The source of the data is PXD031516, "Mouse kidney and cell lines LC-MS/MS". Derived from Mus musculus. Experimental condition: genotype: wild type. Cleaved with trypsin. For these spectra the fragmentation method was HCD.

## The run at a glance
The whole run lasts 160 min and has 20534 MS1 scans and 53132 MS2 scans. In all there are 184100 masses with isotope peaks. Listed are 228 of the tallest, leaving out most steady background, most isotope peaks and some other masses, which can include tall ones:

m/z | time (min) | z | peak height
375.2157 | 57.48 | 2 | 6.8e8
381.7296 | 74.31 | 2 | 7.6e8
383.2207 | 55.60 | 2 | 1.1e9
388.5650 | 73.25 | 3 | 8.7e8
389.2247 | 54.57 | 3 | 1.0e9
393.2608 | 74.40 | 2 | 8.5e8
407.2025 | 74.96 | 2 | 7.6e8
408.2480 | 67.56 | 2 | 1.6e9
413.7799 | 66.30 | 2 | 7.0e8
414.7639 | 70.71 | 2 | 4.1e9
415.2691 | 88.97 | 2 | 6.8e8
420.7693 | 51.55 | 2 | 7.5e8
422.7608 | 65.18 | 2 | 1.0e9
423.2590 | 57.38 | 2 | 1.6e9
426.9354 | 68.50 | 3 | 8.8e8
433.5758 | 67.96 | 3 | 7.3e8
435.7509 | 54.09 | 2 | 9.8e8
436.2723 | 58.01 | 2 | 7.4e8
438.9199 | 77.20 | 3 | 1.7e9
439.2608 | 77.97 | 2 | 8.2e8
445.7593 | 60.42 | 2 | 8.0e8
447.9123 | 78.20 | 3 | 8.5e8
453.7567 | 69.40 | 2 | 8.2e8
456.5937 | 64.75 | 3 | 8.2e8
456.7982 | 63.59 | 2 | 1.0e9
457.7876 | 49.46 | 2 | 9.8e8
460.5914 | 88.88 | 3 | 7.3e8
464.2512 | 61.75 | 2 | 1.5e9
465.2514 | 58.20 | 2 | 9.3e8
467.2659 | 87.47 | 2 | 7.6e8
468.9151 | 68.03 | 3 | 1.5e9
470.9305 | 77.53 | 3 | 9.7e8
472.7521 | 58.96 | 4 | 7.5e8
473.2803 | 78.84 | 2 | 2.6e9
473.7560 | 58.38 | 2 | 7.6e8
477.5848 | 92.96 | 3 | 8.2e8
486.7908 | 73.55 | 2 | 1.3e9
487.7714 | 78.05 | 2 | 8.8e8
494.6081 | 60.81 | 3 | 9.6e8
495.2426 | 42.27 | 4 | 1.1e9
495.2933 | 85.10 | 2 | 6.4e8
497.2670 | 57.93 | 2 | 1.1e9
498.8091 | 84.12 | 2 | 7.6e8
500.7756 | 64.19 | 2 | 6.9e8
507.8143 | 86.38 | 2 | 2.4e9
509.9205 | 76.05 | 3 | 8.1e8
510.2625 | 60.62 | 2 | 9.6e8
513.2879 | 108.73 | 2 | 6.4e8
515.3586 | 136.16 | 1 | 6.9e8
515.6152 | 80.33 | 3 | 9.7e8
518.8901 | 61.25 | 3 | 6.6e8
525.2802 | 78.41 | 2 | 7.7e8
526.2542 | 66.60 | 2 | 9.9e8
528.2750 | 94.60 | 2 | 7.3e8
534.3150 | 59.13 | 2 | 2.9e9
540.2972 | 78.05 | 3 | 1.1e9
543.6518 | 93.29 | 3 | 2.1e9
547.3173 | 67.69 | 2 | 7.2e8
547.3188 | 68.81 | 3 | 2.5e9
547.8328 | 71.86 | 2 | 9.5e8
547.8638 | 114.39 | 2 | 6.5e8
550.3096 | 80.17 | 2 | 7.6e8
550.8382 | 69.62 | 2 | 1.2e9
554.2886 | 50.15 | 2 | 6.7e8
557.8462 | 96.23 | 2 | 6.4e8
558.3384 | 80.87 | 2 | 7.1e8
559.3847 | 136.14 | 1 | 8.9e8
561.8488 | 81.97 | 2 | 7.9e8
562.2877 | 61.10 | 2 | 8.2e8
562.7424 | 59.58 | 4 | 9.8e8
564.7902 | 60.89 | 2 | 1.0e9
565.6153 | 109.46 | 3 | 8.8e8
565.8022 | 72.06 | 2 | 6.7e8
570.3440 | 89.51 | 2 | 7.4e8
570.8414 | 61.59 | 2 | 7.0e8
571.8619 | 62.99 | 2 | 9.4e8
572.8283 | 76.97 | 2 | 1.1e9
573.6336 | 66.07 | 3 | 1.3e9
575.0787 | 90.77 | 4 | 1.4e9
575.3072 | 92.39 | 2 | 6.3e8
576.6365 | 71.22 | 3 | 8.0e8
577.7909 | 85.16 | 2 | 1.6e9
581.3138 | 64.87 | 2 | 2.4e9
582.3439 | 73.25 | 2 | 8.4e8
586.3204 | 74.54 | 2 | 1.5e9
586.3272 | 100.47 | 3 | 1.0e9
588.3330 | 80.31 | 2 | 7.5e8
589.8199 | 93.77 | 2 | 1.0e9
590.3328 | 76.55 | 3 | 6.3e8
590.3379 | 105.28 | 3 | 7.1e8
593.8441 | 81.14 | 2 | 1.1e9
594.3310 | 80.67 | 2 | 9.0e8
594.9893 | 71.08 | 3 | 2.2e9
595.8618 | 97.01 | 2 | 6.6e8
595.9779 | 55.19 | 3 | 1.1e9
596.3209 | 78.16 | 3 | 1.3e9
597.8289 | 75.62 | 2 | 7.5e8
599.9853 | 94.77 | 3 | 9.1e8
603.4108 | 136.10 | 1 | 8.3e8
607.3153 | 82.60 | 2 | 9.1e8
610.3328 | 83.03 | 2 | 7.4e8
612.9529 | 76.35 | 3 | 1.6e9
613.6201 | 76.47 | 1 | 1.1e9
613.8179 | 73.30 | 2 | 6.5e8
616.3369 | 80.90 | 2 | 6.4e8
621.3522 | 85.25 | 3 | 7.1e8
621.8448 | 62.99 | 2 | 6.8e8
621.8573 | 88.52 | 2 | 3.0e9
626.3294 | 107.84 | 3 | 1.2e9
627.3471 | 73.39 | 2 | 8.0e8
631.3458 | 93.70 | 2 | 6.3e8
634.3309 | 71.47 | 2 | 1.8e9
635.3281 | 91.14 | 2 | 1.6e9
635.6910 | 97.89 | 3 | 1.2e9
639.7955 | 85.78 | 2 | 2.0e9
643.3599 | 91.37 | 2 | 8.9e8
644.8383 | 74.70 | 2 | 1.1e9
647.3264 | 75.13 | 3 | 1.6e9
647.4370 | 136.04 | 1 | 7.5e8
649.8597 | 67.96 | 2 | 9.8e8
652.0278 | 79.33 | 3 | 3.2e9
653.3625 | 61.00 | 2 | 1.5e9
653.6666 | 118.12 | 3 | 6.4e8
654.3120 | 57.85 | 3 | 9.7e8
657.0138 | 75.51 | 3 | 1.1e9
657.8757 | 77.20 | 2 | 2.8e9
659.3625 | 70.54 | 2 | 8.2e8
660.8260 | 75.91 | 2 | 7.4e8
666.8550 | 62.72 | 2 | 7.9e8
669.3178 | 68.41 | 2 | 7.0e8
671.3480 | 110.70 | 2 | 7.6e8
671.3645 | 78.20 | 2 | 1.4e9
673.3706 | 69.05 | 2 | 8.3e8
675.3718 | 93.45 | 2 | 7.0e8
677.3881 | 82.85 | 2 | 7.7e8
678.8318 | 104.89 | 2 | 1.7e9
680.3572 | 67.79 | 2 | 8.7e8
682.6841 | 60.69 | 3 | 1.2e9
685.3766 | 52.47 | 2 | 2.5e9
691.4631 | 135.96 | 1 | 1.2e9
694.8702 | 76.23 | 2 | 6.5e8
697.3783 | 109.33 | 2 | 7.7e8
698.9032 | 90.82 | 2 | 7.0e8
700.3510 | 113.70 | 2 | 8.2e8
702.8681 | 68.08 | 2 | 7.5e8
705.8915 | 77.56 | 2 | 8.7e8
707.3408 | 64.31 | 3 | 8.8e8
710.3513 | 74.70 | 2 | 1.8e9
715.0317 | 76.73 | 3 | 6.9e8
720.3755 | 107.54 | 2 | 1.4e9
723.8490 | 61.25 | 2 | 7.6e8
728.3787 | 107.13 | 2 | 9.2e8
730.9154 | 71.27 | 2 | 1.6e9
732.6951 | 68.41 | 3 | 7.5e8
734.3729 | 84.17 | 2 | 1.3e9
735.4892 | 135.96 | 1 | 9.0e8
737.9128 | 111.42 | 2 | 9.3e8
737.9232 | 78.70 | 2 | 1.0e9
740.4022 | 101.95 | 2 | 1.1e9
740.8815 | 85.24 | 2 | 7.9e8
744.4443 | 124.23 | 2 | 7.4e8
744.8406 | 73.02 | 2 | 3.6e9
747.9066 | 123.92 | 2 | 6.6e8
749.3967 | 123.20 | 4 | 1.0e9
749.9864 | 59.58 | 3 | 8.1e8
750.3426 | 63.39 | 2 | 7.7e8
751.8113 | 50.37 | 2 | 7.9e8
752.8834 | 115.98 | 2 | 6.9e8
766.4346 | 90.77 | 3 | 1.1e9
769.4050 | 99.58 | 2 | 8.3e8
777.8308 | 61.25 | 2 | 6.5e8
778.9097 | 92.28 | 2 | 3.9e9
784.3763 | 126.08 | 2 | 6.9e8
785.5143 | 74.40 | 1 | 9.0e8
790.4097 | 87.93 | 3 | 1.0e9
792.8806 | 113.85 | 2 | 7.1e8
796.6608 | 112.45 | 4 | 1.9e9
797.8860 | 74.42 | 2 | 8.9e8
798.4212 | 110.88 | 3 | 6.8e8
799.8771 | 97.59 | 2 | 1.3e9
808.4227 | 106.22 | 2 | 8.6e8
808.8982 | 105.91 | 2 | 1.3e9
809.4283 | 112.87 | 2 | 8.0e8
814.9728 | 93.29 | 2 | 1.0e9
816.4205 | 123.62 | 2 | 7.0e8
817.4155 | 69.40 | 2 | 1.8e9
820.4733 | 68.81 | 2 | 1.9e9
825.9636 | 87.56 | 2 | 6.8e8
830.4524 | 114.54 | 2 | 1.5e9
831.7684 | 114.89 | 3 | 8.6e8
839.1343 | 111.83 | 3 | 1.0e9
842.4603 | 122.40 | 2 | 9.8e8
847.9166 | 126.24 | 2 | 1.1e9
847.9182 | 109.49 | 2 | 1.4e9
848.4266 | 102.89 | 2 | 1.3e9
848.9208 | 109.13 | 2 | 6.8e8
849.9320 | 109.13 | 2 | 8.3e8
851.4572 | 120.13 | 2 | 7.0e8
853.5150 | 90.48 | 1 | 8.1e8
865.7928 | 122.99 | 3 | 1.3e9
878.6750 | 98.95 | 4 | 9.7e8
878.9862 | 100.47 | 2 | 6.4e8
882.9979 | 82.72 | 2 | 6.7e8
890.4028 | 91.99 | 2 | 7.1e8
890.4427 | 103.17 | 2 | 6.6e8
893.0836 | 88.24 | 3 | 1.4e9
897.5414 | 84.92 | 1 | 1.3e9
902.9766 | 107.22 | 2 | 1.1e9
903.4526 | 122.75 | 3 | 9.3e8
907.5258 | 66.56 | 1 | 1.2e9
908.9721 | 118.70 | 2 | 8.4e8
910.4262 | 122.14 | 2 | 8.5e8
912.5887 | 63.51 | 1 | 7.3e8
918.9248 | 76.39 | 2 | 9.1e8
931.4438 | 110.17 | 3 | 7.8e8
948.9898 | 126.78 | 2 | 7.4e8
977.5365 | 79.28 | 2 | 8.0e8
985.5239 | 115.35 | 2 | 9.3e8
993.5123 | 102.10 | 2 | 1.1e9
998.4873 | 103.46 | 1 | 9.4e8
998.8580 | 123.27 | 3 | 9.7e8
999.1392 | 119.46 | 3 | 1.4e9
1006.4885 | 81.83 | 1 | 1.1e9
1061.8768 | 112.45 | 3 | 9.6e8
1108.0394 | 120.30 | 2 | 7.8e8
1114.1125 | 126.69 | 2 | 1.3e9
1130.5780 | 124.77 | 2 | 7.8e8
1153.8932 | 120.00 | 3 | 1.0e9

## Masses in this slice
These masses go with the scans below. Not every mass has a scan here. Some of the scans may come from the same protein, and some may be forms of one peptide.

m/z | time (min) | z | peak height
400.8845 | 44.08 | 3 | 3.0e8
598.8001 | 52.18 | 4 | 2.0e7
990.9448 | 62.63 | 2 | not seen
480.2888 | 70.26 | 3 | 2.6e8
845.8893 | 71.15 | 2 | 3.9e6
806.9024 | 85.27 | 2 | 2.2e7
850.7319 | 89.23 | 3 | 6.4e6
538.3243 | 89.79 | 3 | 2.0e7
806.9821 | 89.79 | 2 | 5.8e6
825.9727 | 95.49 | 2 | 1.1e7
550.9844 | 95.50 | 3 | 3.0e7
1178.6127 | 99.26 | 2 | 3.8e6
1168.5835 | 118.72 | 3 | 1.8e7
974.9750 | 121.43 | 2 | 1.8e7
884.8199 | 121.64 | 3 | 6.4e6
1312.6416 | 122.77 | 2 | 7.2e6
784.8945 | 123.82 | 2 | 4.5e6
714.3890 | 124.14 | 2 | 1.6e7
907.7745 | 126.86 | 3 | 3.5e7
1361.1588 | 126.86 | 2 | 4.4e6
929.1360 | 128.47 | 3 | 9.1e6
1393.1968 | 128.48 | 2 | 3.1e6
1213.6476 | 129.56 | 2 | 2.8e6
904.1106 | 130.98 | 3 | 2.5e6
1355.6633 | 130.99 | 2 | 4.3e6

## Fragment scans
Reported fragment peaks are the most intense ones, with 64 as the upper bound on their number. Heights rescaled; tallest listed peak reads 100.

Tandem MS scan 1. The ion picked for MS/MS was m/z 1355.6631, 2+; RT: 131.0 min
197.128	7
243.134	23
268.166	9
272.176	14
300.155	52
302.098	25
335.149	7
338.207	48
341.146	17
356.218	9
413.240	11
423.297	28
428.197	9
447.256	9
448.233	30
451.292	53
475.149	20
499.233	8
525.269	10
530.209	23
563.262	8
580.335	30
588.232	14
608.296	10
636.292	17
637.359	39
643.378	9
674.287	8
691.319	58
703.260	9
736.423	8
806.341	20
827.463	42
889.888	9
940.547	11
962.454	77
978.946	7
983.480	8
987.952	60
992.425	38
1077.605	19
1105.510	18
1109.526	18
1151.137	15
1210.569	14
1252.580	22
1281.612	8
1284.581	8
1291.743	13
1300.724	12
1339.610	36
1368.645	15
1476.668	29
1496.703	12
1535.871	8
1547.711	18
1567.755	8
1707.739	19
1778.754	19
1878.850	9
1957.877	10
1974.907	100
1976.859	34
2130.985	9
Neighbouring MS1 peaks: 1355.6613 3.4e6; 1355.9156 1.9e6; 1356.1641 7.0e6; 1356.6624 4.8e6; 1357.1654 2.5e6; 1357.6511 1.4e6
Labelled peaks: 335.15 y2; 448.23 y3; 563.26 y4; 691.32 y5; 806.34 y6; 992.43 y7; 1105.51 y8; 1252.58 y9; 1339.61 y10; 1476.67 y11; 1547.71 y12; 1707.74 y13; 889.89 y14^2+; 1974.91 y16; 987.95 y16^2+; 2130.99 y18; 338.21 b3; 451.29 b4; 580.34 b5; 637.36 b6; 736.42 b7; 674.29 y5-NH3; 1957.88 y16-NH3; 978.95 y16-H2O^2+; 197.13 a2; 423.30 a4; 243.13 int(LE); 268.17 int(PVA); 300.16 int(LEG); 356.22 int(LLE); 413.24 int(LLEG); 428.20 int(PVAC[Carbamidomethyl]); 499.23 int(PVAC[Carbamidomethyl]A); 636.29 int(PVAC[Carbamidomethyl]AH)
Match: [Gln->pyro-Glu]-QLLLEGVPVAC[Carbamidomethyl]AHSFIWDQDIC[Carbamidomethyl]R
P(correct): 0.99
Other contenders: none in contention

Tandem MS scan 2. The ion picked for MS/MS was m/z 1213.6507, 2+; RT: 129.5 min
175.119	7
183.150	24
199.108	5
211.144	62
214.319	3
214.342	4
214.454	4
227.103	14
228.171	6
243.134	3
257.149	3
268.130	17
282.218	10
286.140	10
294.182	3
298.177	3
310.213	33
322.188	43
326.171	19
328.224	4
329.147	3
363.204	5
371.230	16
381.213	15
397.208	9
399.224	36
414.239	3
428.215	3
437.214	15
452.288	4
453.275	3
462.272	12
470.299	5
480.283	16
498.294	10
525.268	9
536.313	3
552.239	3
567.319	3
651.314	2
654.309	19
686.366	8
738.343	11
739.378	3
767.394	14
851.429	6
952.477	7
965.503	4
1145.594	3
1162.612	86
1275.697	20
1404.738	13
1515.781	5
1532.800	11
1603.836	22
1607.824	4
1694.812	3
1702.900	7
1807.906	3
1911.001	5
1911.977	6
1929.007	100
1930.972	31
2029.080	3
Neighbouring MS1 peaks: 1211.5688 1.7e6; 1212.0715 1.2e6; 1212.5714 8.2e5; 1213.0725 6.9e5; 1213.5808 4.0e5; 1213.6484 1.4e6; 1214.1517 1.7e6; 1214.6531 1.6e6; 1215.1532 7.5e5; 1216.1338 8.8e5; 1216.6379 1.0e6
Labelled peaks: 175.12 y1; 322.19 y2; 437.21 y3; 552.24 y4; 651.31 y5; 738.34 y6; 851.43 y7; 952.48 y8; 1162.61 y10; 1275.70 y11; 1404.74 y12; 1532.80 y13; 1603.84 y14; 1702.90 y15; 1929.01 y17; 286.14 b3; 399.22 b4; 498.29 b5; 1145.59 y10-NH3; 1515.78 y13-NH3; 1911.00 y17-H2O; 1911.98 y17-NH3; 268.13 b3-H2O; 381.21 b4-H2O; 480.28 b5-H2O; 371.23 a4; 470.30 a5; 183.15 int(PL-CO); 199.11 int(TP); 211.14 int(PL); 227.10 int(PE); 243.13 int(EI); 310.21 int(PLV); 326.17 int(VPE); 328.22 int(LTL); 329.15 int(AQE); 397.21 int(PEVA); 428.22 int(EVAQ); 525.27 int(PEVAQ); 536.31 int(PLVPE); 654.31 int(PEVAQE)
Match: STPLVPEVAQEIPLTLSVDDFR
P(correct): 0.99
Other contenders: none in contention

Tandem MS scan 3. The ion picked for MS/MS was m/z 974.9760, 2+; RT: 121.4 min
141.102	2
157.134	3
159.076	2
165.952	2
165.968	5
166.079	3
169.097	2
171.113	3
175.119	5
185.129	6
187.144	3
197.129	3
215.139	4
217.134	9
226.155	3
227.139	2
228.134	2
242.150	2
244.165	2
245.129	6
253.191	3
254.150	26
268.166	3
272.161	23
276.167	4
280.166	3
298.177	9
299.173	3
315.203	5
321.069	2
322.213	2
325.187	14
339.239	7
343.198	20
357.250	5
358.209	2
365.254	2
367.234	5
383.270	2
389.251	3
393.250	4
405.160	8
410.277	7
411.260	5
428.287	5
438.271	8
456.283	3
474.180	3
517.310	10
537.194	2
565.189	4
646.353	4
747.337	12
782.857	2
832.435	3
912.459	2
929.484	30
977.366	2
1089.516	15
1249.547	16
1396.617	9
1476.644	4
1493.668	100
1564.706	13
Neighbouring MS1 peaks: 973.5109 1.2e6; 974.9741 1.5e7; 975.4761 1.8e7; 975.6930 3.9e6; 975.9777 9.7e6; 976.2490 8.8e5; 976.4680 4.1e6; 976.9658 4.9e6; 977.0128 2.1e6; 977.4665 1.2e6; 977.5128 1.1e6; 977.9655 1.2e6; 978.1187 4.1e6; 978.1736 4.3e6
Labelled peaks: 175.12 y1; 276.17 y2; 389.25 y3; 517.31 y4; 646.35 y5; 832.44 y6; 929.48 y7; 1089.52 y8; 1249.55 y9; 1396.62 y10; 1493.67 y11; 747.34 y11^2+; 1564.71 y12; 782.86 y12^2+; 171.11 b2; 272.16 b3; 456.28 b5; 912.46 y7-NH3; 1476.64 y11-NH3; 254.15 b3-H2O; 367.23 b4-H2O; 438.27 b5-H2O; 244.17 a3; 428.29 a5; 141.10 int(AP-CO); 157.13 int(LA-CO); 159.08 int(GT); 169.10 int(AP); 185.13 int(LA); 187.14 int(TL-CO); 197.13 int(TL-H2O); 215.14 int(TL); 217.13 int(PF-CO); 242.15 int(QL); 245.13 int(PF); 321.07 int(C[Carbamidomethyl]C[Carbamidomethyl]); 325.19 int(QLT-H2O); 343.20 int(QLT); 405.16 int(PFC[Carbamidomethyl]); 565.19 int(PFC[Carbamidomethyl]C[Carbamidomethyl])
Match: LGTLAPFC[Carbamidomethyl]C[Carbamidomethyl]PWEQLTR
P(correct): 0.99
Other contenders: none in contention

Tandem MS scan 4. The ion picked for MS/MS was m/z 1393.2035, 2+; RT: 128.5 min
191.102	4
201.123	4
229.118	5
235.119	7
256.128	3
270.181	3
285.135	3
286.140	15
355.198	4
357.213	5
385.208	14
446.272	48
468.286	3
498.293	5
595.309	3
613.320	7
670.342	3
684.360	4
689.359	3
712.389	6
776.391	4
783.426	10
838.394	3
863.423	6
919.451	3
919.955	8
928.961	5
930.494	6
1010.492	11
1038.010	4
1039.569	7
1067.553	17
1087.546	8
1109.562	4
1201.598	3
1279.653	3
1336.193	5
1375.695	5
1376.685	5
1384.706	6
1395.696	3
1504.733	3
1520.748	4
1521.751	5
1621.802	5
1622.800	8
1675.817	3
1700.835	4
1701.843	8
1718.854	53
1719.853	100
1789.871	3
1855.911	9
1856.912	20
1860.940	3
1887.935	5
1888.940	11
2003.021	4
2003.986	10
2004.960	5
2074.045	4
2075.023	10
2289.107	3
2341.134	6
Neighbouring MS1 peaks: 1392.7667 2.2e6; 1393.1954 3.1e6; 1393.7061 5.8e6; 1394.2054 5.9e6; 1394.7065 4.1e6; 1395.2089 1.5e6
Labelled peaks: 446.27 y4; 689.36 y7; 776.39 y8; 863.42 y9; 1010.49 y10; 1109.56 y11; 1520.75 y14; 1621.80 y15; 1718.85 y16; 1855.91 y17; 229.12 b2; 286.14 b3; 385.21 b4; 498.29 b5; 613.32 b6; 712.39 b7; 783.43 b8; 930.49 b9; 1067.55 b10; 1700.84 y16-H2O; 919.45 y17-H2O^2+; 595.31 b6-H2O; 1375.70 b13-H2O; 1376.69 b13-NH3; 201.12 a2; 357.21 a4; 235.12 int(HP); 270.18 int(LGV); 285.14 int(FH); 1521.75 y14 M+1; 1622.80 y15 M+1; 1701.84 y16-H2O M+1; 1719.85 y16 M+1; 1856.91 y17 M+1
Match: DLGVLDVAFHPTQPWVFSSGADGTIR
P(correct): 0.99
Other contenders: none in contention

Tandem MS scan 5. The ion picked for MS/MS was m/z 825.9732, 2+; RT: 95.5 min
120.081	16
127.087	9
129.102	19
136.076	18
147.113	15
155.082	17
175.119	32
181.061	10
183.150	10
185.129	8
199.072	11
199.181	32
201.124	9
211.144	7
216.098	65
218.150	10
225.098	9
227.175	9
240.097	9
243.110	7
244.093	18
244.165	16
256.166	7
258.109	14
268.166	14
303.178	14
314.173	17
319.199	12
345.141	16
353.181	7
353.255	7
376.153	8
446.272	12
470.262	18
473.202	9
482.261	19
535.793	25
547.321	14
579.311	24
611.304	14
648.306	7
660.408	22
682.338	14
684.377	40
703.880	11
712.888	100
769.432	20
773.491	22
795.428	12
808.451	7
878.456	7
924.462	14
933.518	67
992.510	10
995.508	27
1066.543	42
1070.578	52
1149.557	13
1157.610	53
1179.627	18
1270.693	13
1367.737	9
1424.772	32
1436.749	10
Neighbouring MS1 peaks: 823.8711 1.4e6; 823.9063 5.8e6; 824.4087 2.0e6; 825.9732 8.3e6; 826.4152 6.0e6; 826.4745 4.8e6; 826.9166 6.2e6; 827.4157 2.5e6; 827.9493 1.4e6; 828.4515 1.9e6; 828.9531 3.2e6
Labelled peaks: 175.12 y1; 446.27 y4; 547.32 y5; 660.41 y6; 773.49 y7; 933.52 y8; 1070.58 y9; 535.79 y9^2+; 1157.61 y10; 579.31 y10^2+; 1270.69 y11; 1367.74 y12; 684.38 y12^2+; 1424.77 y13; 712.89 y13^2+; 769.43 y14^2+; 227.18 b2; 878.46 b8; 703.88 y13-H2O^2+; 199.18 a2; 127.09 int(GP-CO); 155.08 int(GP); 183.15 int(PL-CO); 185.13 int(AL); 201.12 int(LS); 211.14 int(PL); 225.10 int(SH); 268.17 int(IGP)
Match: LIGPLSHC[Carbamidomethyl]ILTSALR
P(correct): 0.99
Other contenders: none in contention

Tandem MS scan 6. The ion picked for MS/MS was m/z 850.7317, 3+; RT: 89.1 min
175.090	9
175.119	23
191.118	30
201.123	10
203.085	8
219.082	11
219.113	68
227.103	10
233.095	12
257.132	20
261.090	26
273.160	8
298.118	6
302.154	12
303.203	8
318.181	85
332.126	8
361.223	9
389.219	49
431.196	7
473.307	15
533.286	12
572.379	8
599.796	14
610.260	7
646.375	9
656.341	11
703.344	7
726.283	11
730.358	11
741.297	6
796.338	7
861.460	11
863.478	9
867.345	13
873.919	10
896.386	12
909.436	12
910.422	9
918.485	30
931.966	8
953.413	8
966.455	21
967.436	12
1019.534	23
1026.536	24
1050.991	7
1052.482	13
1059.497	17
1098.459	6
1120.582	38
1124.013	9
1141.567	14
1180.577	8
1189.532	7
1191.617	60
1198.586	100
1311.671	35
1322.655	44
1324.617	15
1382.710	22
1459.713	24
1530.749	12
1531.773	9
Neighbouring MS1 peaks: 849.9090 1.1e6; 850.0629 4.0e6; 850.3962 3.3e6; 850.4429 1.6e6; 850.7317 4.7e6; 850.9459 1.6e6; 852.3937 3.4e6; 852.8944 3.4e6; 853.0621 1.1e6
Labelled peaks: 175.12 y1; 533.29 y4; 646.38 y5; 861.46 y7; 918.49 y8; 1019.53 y9; 1120.58 y10; 1191.62 y11; 1322.66 y12; 1459.71 y13; 730.36 y13^2+; 1530.75 y14; 873.92 y16^2+; 909.44 y17^2+; 966.46 y18^2+; 1059.50 y19^2+; 1124.01 y20^2+; 1189.53 y21^2+; 302.15 b3; 431.20 b4; 1050.99 y19-NH3^2+; 332.13 int(AME)
Match: VAMEWNASEAHMATTGSQLC[Carbamidomethyl]VVR at M+2
P(correct): 0.99
Other contenders: none in contention

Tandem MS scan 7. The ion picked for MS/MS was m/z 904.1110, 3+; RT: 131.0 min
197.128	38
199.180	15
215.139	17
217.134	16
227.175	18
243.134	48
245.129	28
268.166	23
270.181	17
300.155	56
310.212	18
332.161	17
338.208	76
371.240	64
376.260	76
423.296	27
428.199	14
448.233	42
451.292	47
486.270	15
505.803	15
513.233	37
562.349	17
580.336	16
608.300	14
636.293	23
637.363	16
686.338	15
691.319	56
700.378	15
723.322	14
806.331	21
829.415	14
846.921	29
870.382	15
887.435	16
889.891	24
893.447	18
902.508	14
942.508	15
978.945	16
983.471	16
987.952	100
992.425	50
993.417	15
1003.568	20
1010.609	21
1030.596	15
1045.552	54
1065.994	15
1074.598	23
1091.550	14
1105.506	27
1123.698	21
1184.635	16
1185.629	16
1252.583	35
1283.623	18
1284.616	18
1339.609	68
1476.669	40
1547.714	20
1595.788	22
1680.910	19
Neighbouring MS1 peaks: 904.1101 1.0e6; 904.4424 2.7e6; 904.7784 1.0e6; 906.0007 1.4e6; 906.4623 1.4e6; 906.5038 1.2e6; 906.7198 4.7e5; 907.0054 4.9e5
The same neutral mass as scan 1, at another charge and at about the same time. Shared peaks include that scan's y7, y8, y9, y10, y11, y12, y14^2+ and y16^2+.
Labelled peaks: 448.23 y3; 691.32 y5; 992.43 y7; 1105.51 y8; 1252.58 y9; 1339.61 y10; 1476.67 y11; 1547.71 y12; 889.89 y14^2+; 987.95 y16^2+; 1065.99 y18^2+; 338.21 b3; 451.29 b4; 580.34 b5; 978.95 y16-H2O^2+; 197.13 a2; 310.21 a3; 423.30 a4; 199.18 int(LL-CO); 215.14 int(LE-CO); 227.18 int(LL); 243.13 int(LE); 268.17 int(PVA); 300.16 int(LEG); 428.20 int(PVAC[Carbamidomethyl]); 636.29 int(PVAC[Carbamidomethyl]AH)
Match: [Gln->pyro-Glu]-QLLLEGVPVAC[Carbamidomethyl]AHSFIWDQDIC[Carbamidomethyl]R
P(correct): 0.99
Other contenders: none in contention

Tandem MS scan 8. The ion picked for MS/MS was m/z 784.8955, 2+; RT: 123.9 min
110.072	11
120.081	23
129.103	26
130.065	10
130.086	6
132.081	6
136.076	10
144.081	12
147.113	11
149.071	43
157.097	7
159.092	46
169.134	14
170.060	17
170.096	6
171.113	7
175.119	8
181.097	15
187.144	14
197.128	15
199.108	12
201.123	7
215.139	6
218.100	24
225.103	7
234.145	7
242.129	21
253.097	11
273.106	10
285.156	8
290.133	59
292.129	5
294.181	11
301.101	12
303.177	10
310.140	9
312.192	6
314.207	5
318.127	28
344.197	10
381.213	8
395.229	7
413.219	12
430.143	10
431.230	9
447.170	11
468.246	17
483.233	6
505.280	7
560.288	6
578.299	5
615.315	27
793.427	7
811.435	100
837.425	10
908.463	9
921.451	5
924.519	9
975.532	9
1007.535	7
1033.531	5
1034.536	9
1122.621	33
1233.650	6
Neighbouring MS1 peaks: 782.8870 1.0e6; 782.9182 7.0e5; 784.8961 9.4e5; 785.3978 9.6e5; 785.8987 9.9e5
Labelled peaks: 147.11 y1; 234.15 y2; 381.21 y3; 468.25 y4; 615.32 y5; 811.44 y7; 924.52 y8; 1122.62 y10; 318.13 b2; 447.17 b3; 129.10 y1-H2O; 130.09 y1-NH3; 793.43 y7-H2O; 1233.65 y11-H2O; 290.13 a2; 169.13 int(PV-CO); 171.11 int(PT-CO); 181.10 int(PT-H2O); 187.14 int(TI-CO); 197.13 int(PV); 199.11 int(PT); 215.14 int(TI); 294.18 int(PTI-H2O); 312.19 int(PTI); 344.20 int(PVF); 431.23 int(PVFS); 578.30 int(PVFSF); 120.08 immonium F; 159.09 immonium W
Match: WMEPTIPVFSFSK
P(correct): 0.99
Other contenders: none in contention

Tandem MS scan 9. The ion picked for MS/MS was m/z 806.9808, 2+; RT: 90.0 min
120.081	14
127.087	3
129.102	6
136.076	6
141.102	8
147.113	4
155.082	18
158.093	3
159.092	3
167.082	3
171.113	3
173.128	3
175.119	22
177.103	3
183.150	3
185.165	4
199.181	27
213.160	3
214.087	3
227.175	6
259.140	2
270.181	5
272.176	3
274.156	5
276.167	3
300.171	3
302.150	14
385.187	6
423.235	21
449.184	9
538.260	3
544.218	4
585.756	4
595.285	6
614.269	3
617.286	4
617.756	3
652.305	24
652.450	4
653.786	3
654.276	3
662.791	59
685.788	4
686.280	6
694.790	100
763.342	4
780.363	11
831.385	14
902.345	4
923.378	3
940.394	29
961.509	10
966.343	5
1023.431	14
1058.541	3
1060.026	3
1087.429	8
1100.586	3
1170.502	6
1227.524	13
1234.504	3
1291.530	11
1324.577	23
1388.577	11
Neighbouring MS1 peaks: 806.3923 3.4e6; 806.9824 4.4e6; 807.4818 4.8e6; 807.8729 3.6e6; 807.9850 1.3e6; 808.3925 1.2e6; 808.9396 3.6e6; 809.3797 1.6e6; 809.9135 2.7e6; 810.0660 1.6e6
Labelled peaks: 175.12 y1; 961.51 y8; 171.11 b2; 270.18 b3; 652.45 b6; 158.09 y1-NH3; 1100.59 y9-NH3; 136.08 immonium Y
Match: GLVLLRPPTSLQYR
P(correct): 0.90
Other contenders: none in contention
Apparently also in the isolation window: IIPGFM[Oxidation]C[Carbamidomethyl]QGGDFTR, charge 2, m/z 807.87; its peaks: 227.18 b2; 276.17 y2; 423.24 y3; 538.26 y4; 595.29 y5; 652.31 y6; 780.36 y7; 940.39 y8; 1087.43 y9; 1234.50 y10; 1388.58 y12

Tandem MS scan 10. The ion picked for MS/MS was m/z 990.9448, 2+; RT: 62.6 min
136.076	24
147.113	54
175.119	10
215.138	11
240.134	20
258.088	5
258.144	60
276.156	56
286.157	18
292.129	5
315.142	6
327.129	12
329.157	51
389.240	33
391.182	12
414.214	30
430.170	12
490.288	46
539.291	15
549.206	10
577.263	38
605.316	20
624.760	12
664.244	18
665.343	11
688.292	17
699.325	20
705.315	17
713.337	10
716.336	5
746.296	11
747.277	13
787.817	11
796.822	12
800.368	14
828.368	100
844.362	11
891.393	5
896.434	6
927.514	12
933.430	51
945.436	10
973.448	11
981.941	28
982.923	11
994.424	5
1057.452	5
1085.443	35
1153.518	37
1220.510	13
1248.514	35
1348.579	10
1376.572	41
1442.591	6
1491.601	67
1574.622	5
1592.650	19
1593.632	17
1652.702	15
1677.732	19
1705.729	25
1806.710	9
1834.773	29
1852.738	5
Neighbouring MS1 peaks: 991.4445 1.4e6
Labelled peaks: 147.11 y1; 276.16 y2; 389.24 y3; 490.29 y4; 605.32 y5; 896.43 y7; 1153.52 y9; 577.26 y9^2+; 1442.59 y11; 933.43 y15^2+; 329.16 b3; 539.29 b5; 699.33 b6; 828.37 b7; 1085.44 b9; 1248.51 b10; 624.76 b10^2+; 1376.57 b11; 1491.60 b12; 746.30 b12^2+; 1592.65 b13; 796.82 b13^2+; 1705.73 b14; 1834.77 b15; 258.14 y2-H2O; 787.82 b13-H2O^2+; 844.36 b14-H2O^2+; 800.37 a7; 1057.45 a9; 1348.58 a11; 1677.73 a14; 981.94 p-H2O^2+; 215.14 int(TL); 292.13 int(YQ); 664.24 int(PC[Carbamidomethyl]YQD); 136.08 immonium Y
Match: DGRPLC[Carbamidomethyl]EPC[Carbamidomethyl]YQDTLEK
P(correct): 0.99
Other contenders: none in contention

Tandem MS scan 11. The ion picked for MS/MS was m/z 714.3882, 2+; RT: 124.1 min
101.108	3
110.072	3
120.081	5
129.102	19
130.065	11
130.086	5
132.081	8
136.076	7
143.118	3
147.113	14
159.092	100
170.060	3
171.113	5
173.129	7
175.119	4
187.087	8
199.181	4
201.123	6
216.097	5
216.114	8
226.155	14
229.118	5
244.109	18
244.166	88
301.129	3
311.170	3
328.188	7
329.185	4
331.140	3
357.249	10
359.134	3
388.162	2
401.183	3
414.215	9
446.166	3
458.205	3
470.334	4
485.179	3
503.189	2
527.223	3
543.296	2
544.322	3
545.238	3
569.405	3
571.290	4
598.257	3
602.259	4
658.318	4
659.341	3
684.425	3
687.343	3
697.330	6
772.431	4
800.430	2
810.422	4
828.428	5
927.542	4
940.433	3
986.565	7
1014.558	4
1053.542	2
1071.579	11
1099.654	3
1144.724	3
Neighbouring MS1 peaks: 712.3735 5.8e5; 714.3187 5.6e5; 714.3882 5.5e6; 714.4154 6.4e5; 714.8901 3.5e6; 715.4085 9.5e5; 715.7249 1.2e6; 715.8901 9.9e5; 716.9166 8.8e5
Labelled peaks: 147.11 y1; 244.17 y2; 357.25 y3; 470.33 y4; 569.41 y5; 684.43 y6; 927.54 y8; 1014.56 y9; 1071.58 y10; 171.11 b2; 414.22 b4; 129.10 y1-H2O; 130.09 y1-NH3; 226.16 y2-H2O; 940.43 b9-H2O; 143.12 a2; 216.11 int(GW-CO); 244.11 int(GW); 301.13 int(GWG); 328.19 int(DVL); 331.14 int(WGS); 359.13 int(GWD); 388.16 int(GWGS); 401.18 int(WDV); 446.17 int(SGWD); 458.21 int(GWDV); 101.11 immonium K; 159.09 immonium W
Match: LGWGSGWDVLIPK
P(correct): 0.99
Other contenders: none in contention

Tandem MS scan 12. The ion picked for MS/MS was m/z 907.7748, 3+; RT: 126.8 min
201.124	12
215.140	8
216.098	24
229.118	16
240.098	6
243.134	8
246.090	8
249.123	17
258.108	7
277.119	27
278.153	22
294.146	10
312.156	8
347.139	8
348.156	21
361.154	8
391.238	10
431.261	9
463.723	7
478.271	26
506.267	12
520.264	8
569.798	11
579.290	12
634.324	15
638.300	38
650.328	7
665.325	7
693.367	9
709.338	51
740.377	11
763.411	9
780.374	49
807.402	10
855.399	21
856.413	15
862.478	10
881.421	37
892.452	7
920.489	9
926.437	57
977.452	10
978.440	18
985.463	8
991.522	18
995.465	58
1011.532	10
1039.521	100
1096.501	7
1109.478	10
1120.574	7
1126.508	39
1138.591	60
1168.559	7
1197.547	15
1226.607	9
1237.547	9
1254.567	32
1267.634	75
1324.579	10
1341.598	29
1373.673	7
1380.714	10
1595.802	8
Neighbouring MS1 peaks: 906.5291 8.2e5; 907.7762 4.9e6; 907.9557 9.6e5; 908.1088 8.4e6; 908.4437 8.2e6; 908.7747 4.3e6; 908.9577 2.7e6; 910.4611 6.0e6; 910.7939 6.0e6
Labelled peaks: 278.15 y2; 391.24 y3; 478.27 y4; 638.30 y5; 709.34 y6; 780.37 y7; 881.42 y8; 995.47 y9; 1126.51 y10; 1197.55 y11; 1254.57 y12; 1341.60 y13; 277.12 b2; 348.16 b3; 740.38 b7; 855.40 b8; 926.44 b9; 463.72 b9^2+; 1039.52 b10; 520.26 b10^2+; 1138.59 b11; 569.80 b11^2+; 1267.63 b12; 634.32 b12^2+; 1380.71 b13; 1595.80 b16; 977.45 y9-H2O; 978.44 y9-NH3; 1109.48 y10-NH3; 1237.55 y12-NH3; 1324.58 y13-NH3; 1120.57 b11-H2O; 249.12 a2; 1011.53 a10; 201.12 int(LS); 215.14 int(EL-CO); 216.10 int(NT); 229.12 int(VE); 243.13 int(EL); 246.09 int(MN); 347.14 int(MNT); 361.15 int(C[Carbamidomethyl]SL)
Match: FEALAAHDALVELSGAMNTAAC[Carbamidomethyl]SLMK
P(correct): 0.99
Other contenders: none in contention
Apparently also in the isolation window: ALEQFLQEYFDGNLK, charge 2, m/z 907.95; its peaks: 431.26 y4; 985.46 y8; 1226.61 y10; 1373.67 y11

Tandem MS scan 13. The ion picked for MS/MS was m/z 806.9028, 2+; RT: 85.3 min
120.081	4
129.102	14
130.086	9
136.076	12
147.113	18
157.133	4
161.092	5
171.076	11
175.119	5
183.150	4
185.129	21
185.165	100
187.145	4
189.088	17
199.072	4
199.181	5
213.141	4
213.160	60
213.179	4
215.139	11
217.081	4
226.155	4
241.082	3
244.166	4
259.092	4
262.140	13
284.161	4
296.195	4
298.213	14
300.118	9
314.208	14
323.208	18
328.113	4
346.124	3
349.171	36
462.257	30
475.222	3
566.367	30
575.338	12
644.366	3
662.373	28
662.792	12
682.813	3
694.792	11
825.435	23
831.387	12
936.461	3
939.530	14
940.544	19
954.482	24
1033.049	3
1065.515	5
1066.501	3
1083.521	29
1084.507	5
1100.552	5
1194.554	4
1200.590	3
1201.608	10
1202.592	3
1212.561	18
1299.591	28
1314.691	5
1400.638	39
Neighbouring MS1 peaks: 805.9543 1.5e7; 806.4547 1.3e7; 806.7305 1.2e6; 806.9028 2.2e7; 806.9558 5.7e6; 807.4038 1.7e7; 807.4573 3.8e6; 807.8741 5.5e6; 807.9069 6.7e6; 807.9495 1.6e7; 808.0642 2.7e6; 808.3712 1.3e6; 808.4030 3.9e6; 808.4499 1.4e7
Labelled peaks: 147.11 y1; 262.14 y2; 349.17 y3; 462.26 y4; 575.34 y5; 662.37 y6; 825.44 y7; 954.48 y8; 1083.52 y9; 1212.56 y10; 1299.59 y11; 1400.64 y12; 213.16 b2; 314.21 b3; 129.10 y1-H2O; 130.09 y1-NH3; 644.37 y6-H2O; 936.46 y8-H2O; 1065.52 y9-H2O; 1066.50 y9-NH3; 1194.55 y10-H2O; 296.20 b3-H2O; 185.17 a2; 161.09 int(TS-CO); 171.08 int(TS-H2O); 187.15 int(LT-CO); 189.09 int(TS); 199.07 int(SE-H2O); 215.14 int(LT); 217.08 int(SE); 241.08 int(EE-H2O); 259.09 int(EE); 328.11 int(SEE-H2O); 346.12 int(SEE); 136.08 immonium Y
Match: VLTSEEEYSLLSDK
P(correct): 0.99
Other contenders: none in contention

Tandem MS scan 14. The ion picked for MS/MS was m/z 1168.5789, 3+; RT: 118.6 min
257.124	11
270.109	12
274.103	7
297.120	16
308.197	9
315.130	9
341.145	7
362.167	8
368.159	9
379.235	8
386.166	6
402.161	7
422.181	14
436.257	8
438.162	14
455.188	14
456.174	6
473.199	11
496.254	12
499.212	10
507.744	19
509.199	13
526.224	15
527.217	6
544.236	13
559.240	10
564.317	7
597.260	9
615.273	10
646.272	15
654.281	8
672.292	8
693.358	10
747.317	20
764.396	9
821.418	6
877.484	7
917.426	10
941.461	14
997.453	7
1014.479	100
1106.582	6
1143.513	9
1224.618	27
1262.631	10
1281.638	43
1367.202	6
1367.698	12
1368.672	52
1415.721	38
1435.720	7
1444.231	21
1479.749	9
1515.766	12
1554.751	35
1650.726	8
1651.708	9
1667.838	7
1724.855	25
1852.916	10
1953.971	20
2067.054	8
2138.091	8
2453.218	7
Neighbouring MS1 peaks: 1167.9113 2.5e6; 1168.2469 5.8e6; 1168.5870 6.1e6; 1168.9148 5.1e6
Labelled peaks: 422.18 y3; 559.24 y4; 646.27 y5; 747.32 y6; 917.43 y8; 1014.48 y9; 507.74 y9^2+; 1224.62 y11; 1281.64 y12; 1368.67 y13; 1554.75 y14; 1667.84 y15; 1724.86 y16; 1852.92 y17; 1953.97 y18; 2067.05 y19; 2138.09 y20; 1367.20 y26^2+; 1415.72 y27^2+; 1444.23 y28^2+; 1479.75 y29^2+; 473.20 b5; 544.24 b6; 615.27 b7; 672.29 b8; 315.13 y5-NH3^2+; 997.45 y9-NH3; 1435.72 y28-NH3^2+; 270.11 b3-H2O; 455.19 b5-H2O; 456.17 b5-NH3; 526.22 b6-H2O; 597.26 b7-H2O; 654.28 b8-H2O; 257.12 int(GQA); 274.10 int(SEG); 308.20 int(PPI); 379.24 int(PPIA); 386.17 int(EGQA); 402.16 int(SEGQ); 436.26 int(PPIAG); 564.32 int(PPIAGQ); 1367.70 y26^2+ M+1
Match: ASEGQAAGPPIAGQEALTQGLWSGPLPGLTSHC[Carbamidomethyl]SR at M+2
P(correct): 0.99
Other contenders: none in contention

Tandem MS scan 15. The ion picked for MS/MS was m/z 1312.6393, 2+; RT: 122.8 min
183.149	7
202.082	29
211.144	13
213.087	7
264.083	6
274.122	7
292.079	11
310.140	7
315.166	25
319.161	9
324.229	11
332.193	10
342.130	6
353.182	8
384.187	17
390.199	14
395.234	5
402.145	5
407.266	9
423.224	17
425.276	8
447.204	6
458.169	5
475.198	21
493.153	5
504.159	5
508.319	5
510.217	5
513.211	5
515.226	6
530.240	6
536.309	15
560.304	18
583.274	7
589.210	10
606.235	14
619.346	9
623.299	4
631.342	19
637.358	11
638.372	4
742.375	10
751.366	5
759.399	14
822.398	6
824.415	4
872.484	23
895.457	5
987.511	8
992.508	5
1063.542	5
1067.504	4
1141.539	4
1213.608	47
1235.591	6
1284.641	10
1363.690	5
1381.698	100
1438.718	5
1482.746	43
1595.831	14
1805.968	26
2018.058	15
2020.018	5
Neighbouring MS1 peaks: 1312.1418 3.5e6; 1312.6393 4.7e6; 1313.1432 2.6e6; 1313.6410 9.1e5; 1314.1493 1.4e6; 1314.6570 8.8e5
Labelled peaks: 319.16 y3; 390.20 y4; 560.30 y6; 631.34 y7; 759.40 y8; 872.48 y9; 987.51 y10; 1213.61 y12; 1284.64 y13; 1381.70 y14; 1482.75 y15; 1595.83 y16; 1805.97 y18; 2018.06 y20; 202.08 b2; 315.17 b3; 475.20 b4; 606.24 b5; 1141.54 b10; 742.38 y8-NH3; 1363.69 y14-H2O; 458.17 b4-NH3; 589.21 b5-NH3; 447.20 a4; 183.15 int(PL-CO); 211.14 int(PL); 213.09 int(PD); 264.08 int(C[Carbamidomethyl]M-CO); 274.12 int(IC[Carbamidomethyl]); 292.08 int(C[Carbamidomethyl]M); 310.14 int(PDP); 324.23 int(PLL); 342.13 int(PED); 423.22 int(PDPL); 425.28 int(PLLT); 504.16 int(C[Carbamidomethyl]MPD); 510.22 int(PAPED); 536.31 int(PDPLL); 583.27 int(PEDIQ); 637.36 int(PDPLLT)
Match: SNIC[Carbamidomethyl]MPDPLLTPAPEDIQAGLAGDK at M+1
P(correct): 0.99
Other contenders: none in contention

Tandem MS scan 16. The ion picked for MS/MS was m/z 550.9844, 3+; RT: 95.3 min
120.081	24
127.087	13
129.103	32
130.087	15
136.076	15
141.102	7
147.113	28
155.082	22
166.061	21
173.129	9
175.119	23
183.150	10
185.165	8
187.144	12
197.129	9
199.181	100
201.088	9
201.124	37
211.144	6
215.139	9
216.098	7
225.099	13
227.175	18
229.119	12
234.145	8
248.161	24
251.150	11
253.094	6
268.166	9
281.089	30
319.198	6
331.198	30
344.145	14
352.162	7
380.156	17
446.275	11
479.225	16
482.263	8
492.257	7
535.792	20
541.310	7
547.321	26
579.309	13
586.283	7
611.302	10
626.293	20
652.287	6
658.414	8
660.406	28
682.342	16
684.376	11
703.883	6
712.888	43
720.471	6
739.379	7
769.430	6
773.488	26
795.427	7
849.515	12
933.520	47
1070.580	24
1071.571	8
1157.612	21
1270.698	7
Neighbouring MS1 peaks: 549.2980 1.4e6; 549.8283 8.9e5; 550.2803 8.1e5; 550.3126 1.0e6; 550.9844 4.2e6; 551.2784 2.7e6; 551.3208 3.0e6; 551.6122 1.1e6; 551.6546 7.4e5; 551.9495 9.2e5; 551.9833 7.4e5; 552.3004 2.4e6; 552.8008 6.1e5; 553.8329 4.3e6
Same neutral mass as scan 5, at another charge and at about the same time. Shared peaks include scan 5's y9, y9^2+, y10, y10^2+, y11, y12^2+, y13^2+ and y14^2+.
Labelled peaks: 175.12 y1; 446.28 y4; 547.32 y5; 660.41 y6; 773.49 y7; 933.52 y8; 1070.58 y9; 535.79 y9^2+; 1157.61 y10; 579.31 y10^2+; 1270.70 y11; 684.38 y12^2+; 712.89 y13^2+; 769.43 y14^2+; 227.18 b2; 703.88 y13-H2O^2+; 199.18 a2; 127.09 int(GP-CO); 155.08 int(GP); 173.13 int(LS-CO); 183.15 int(PL-CO); 187.14 int(LT-CO); 197.13 int(LT-H2O); 201.12 int(LS); 211.14 int(PL); 215.14 int(LT); 225.10 int(SH); 268.17 int(IGP)
Match: LIGPLSHC[Carbamidomethyl]ILTSALR
P(correct): 0.99
Other contenders: none in contention

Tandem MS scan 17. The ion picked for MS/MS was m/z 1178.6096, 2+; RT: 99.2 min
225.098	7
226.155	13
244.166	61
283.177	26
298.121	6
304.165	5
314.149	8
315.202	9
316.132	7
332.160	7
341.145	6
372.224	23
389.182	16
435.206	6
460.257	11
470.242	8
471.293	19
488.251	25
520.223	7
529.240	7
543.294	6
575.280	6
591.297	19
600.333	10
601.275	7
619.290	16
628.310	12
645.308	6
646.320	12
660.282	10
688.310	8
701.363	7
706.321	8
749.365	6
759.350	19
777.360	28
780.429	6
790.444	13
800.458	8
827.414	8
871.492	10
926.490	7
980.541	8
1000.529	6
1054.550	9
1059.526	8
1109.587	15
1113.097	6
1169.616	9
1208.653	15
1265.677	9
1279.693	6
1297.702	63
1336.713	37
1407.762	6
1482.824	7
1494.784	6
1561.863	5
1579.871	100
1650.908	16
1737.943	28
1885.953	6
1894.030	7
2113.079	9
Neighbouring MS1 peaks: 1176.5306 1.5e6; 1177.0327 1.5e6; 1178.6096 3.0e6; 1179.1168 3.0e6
Labelled peaks: 244.17 y2; 315.20 y3; 372.22 y4; 471.29 y5; 600.33 y6; 800.46 y8; 871.49 y9; 1000.53 y10; 1297.70 y13; 1482.82 y15; 1579.87 y16; 790.44 y16^2+; 1650.91 y17; 1737.94 y18; 1894.03 y20; 1113.10 y23^2+; 316.13 b3; 520.22 b5; 619.29 b6; 706.32 b7; 777.36 b8; 1059.53 b11; 1885.95 b19; 2113.08 b22; 226.16 y2-H2O; 1279.69 y13-H2O; 1561.86 y16-H2O; 298.12 b3-H2O; 601.28 b6-H2O; 688.31 b7-H2O; 759.35 b8-H2O; 591.30 a6; 749.37 a8; 1169.62 p-H2O^2+; 283.18 int(PGK); 304.17 int(FGV); 314.15 int(PSF-H2O); 332.16 int(PSF); 389.18 int(PSFG); 488.25 int(PSFGV); 575.28 int(PSFGVS)
Match: MPSFGVSAPGKPSLEASLEVGAPK
P(correct): 0.90
Other contenders: none in contention

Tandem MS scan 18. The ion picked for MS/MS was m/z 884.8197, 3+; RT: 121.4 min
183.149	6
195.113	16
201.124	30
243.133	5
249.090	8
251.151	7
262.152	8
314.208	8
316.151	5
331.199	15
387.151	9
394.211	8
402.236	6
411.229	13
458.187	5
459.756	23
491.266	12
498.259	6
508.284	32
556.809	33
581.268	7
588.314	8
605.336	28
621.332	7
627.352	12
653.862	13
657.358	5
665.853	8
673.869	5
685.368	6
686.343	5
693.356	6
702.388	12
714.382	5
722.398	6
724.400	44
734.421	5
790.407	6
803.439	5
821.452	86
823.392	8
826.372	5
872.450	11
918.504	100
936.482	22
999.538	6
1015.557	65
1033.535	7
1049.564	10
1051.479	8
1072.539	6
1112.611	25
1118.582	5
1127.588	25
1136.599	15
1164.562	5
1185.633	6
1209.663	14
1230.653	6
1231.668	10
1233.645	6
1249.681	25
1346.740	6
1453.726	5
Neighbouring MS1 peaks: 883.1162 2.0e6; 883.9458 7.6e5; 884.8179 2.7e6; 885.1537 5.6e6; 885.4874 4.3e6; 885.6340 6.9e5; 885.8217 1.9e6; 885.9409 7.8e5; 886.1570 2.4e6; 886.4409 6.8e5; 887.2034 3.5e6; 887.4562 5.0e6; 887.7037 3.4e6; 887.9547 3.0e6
Labelled peaks: 331.20 y3; 402.24 y4; 627.35 y6; 724.40 y7; 821.45 y8; 411.23 y8^2+; 918.50 y9; 459.76 y9^2+; 1015.56 y10; 508.28 y10^2+; 1112.61 y11; 556.81 y11^2+; 1209.66 y12; 605.34 y12^2+; 653.86 y13^2+; 702.39 y14^2+; 201.12 b2; 314.21 b3; 999.54 b9; 1136.60 b10; 1249.68 b11; 1346.74 b12; 673.87 b12^2+; 722.40 b13^2+; 803.44 y8-H2O; 498.26 b5-H2O; 1118.58 b10-H2O; 1231.67 b11-H2O; 195.11 int(PP); 243.13 int(LE); 251.15 int(LH); 316.15 int(ISD); 394.21 int(PPQA); 588.31 int(PPPPQA)
Match: SLISDLEQLHLPPPPPPPPPQAPSK
P(correct): 0.99
Other contenders: none in contention

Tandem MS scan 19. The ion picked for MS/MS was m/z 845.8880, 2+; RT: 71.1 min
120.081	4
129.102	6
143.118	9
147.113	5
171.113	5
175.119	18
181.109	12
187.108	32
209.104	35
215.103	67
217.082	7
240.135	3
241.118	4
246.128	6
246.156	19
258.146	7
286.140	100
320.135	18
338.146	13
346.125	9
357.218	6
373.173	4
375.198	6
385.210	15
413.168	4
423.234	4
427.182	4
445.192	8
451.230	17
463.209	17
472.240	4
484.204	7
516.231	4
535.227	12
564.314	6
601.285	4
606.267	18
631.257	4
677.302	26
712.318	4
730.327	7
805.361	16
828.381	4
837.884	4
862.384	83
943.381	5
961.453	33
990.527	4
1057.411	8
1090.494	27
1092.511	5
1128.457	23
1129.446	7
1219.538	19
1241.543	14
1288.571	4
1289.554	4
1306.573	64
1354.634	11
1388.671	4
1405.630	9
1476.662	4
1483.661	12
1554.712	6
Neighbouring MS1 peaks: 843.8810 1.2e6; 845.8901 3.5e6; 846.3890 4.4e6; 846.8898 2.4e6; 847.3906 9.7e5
Labelled peaks: 175.12 y1; 246.16 y2; 375.20 y3; 535.23 y4; 606.27 y5; 677.30 y6; 805.36 y7; 862.38 y8; 961.45 y9; 1090.49 y10; 1219.54 y11; 1306.57 y12; 1405.63 y13; 1476.66 y14; 215.10 b2; 286.14 b3; 385.21 b4; 472.24 b5; 601.29 b6; 730.33 b7; 1289.55 y12-NH3; 712.32 b7-H2O; 187.11 a2; 258.15 a3; 143.12 int(VA-CO); 171.11 int(VA); 217.08 int(SE); 346.13 int(SEE); 445.19 int(VSEE)
Match: DVAVSEEVGQAAC[Carbamidomethyl]EAR
P(correct): 0.99
Other contenders: none in contention

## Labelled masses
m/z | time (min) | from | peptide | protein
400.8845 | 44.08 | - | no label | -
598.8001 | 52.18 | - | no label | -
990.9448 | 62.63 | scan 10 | DGRPLC[Carbamidomethyl]EPC[Carbamidomethyl]YQDTLEK | Fblim1
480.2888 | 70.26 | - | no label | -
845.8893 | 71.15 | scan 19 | DVAVSEEVGQAAC[Carbamidomethyl]EAR | Fblim1
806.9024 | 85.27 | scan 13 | VLTSEEEYSLLSDK | Niban1
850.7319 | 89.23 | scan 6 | VAMEWNASEAHMATTGSQLC[Carbamidomethyl]VVR at M+2 | Pop1
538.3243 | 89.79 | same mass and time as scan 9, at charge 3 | GLVLLRPPTSLQYR | Pop1
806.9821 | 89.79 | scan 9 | GLVLLRPPTSLQYR | Pop1
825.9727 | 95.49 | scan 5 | LIGPLSHC[Carbamidomethyl]ILTSALR | Pop1
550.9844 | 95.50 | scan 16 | LIGPLSHC[Carbamidomethyl]ILTSALR | Pop1
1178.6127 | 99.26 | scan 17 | MPSFGVSAPGKPSLEASLEVGAPK | Ahnak2
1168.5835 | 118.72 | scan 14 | ASEGQAAGPPIAGQEALTQGLWSGPLPGLTSHC[Carbamidomethyl]SR at M+2 | Pop1
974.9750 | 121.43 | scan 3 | LGTLAPFC[Carbamidomethyl]C[Carbamidomethyl]PWEQLTR | Pop1
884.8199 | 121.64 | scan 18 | SLISDLEQLHLPPPPPPPPPQAPSK | Fblim1
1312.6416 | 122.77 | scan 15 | SNIC[Carbamidomethyl]MPDPLLTPAPEDIQAGLAGDK at M+1 | Pop1
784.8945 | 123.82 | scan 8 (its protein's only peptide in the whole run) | WMEPTIPVFSFSK | Poglut1 (rests on one peptide)
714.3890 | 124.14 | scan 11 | LGWGSGWDVLIPK | Pop1
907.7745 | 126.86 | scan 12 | FEALAAHDALVELSGAMNTAAC[Carbamidomethyl]SLMK | Fh
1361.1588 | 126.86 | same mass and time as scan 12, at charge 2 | FEALAAHDALVELSGAMNTAAC[Carbamidomethyl]SLMK | Fh
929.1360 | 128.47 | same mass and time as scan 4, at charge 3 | DLGVLDVAFHPTQPWVFSSGADGTIR | Bop1
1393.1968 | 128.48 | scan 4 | DLGVLDVAFHPTQPWVFSSGADGTIR | Bop1
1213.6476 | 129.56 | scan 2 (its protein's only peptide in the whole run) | STPLVPEVAQEIPLTLSVDDFR | Ocln (rests on one peptide)
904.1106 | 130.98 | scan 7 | [Gln->pyro-Glu]-QLLLEGVPVAC[Carbamidomethyl]AHSFIWDQDIC[Carbamidomethyl]R | Pop1
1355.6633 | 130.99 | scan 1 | [Gln->pyro-Glu]-QLLLEGVPVAC[Carbamidomethyl]AHSFIWDQDIC[Carbamidomethyl]R | Pop1

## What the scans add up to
- Scans 1, 3, 5, 6, 7, 9, 11, 14, 15 and 16: 8 peptides of Processing of 1, ribonuclease P/MRP family, (S. cerevisiae) (Pop1, Q8K205). These scans cover residues 355-379, 434-448, 568-590, 642-654, 728-743, 810-832, 948-982 and 1024-1037 of its 1045 residues.
- Scans 10, 18 and 19: 3 peptides of Filamin-binding LIM protein 1 (Fblim1, Q71FD7). These scans cover residues 23-38, 123-147 and 229-244 of its 375 residues.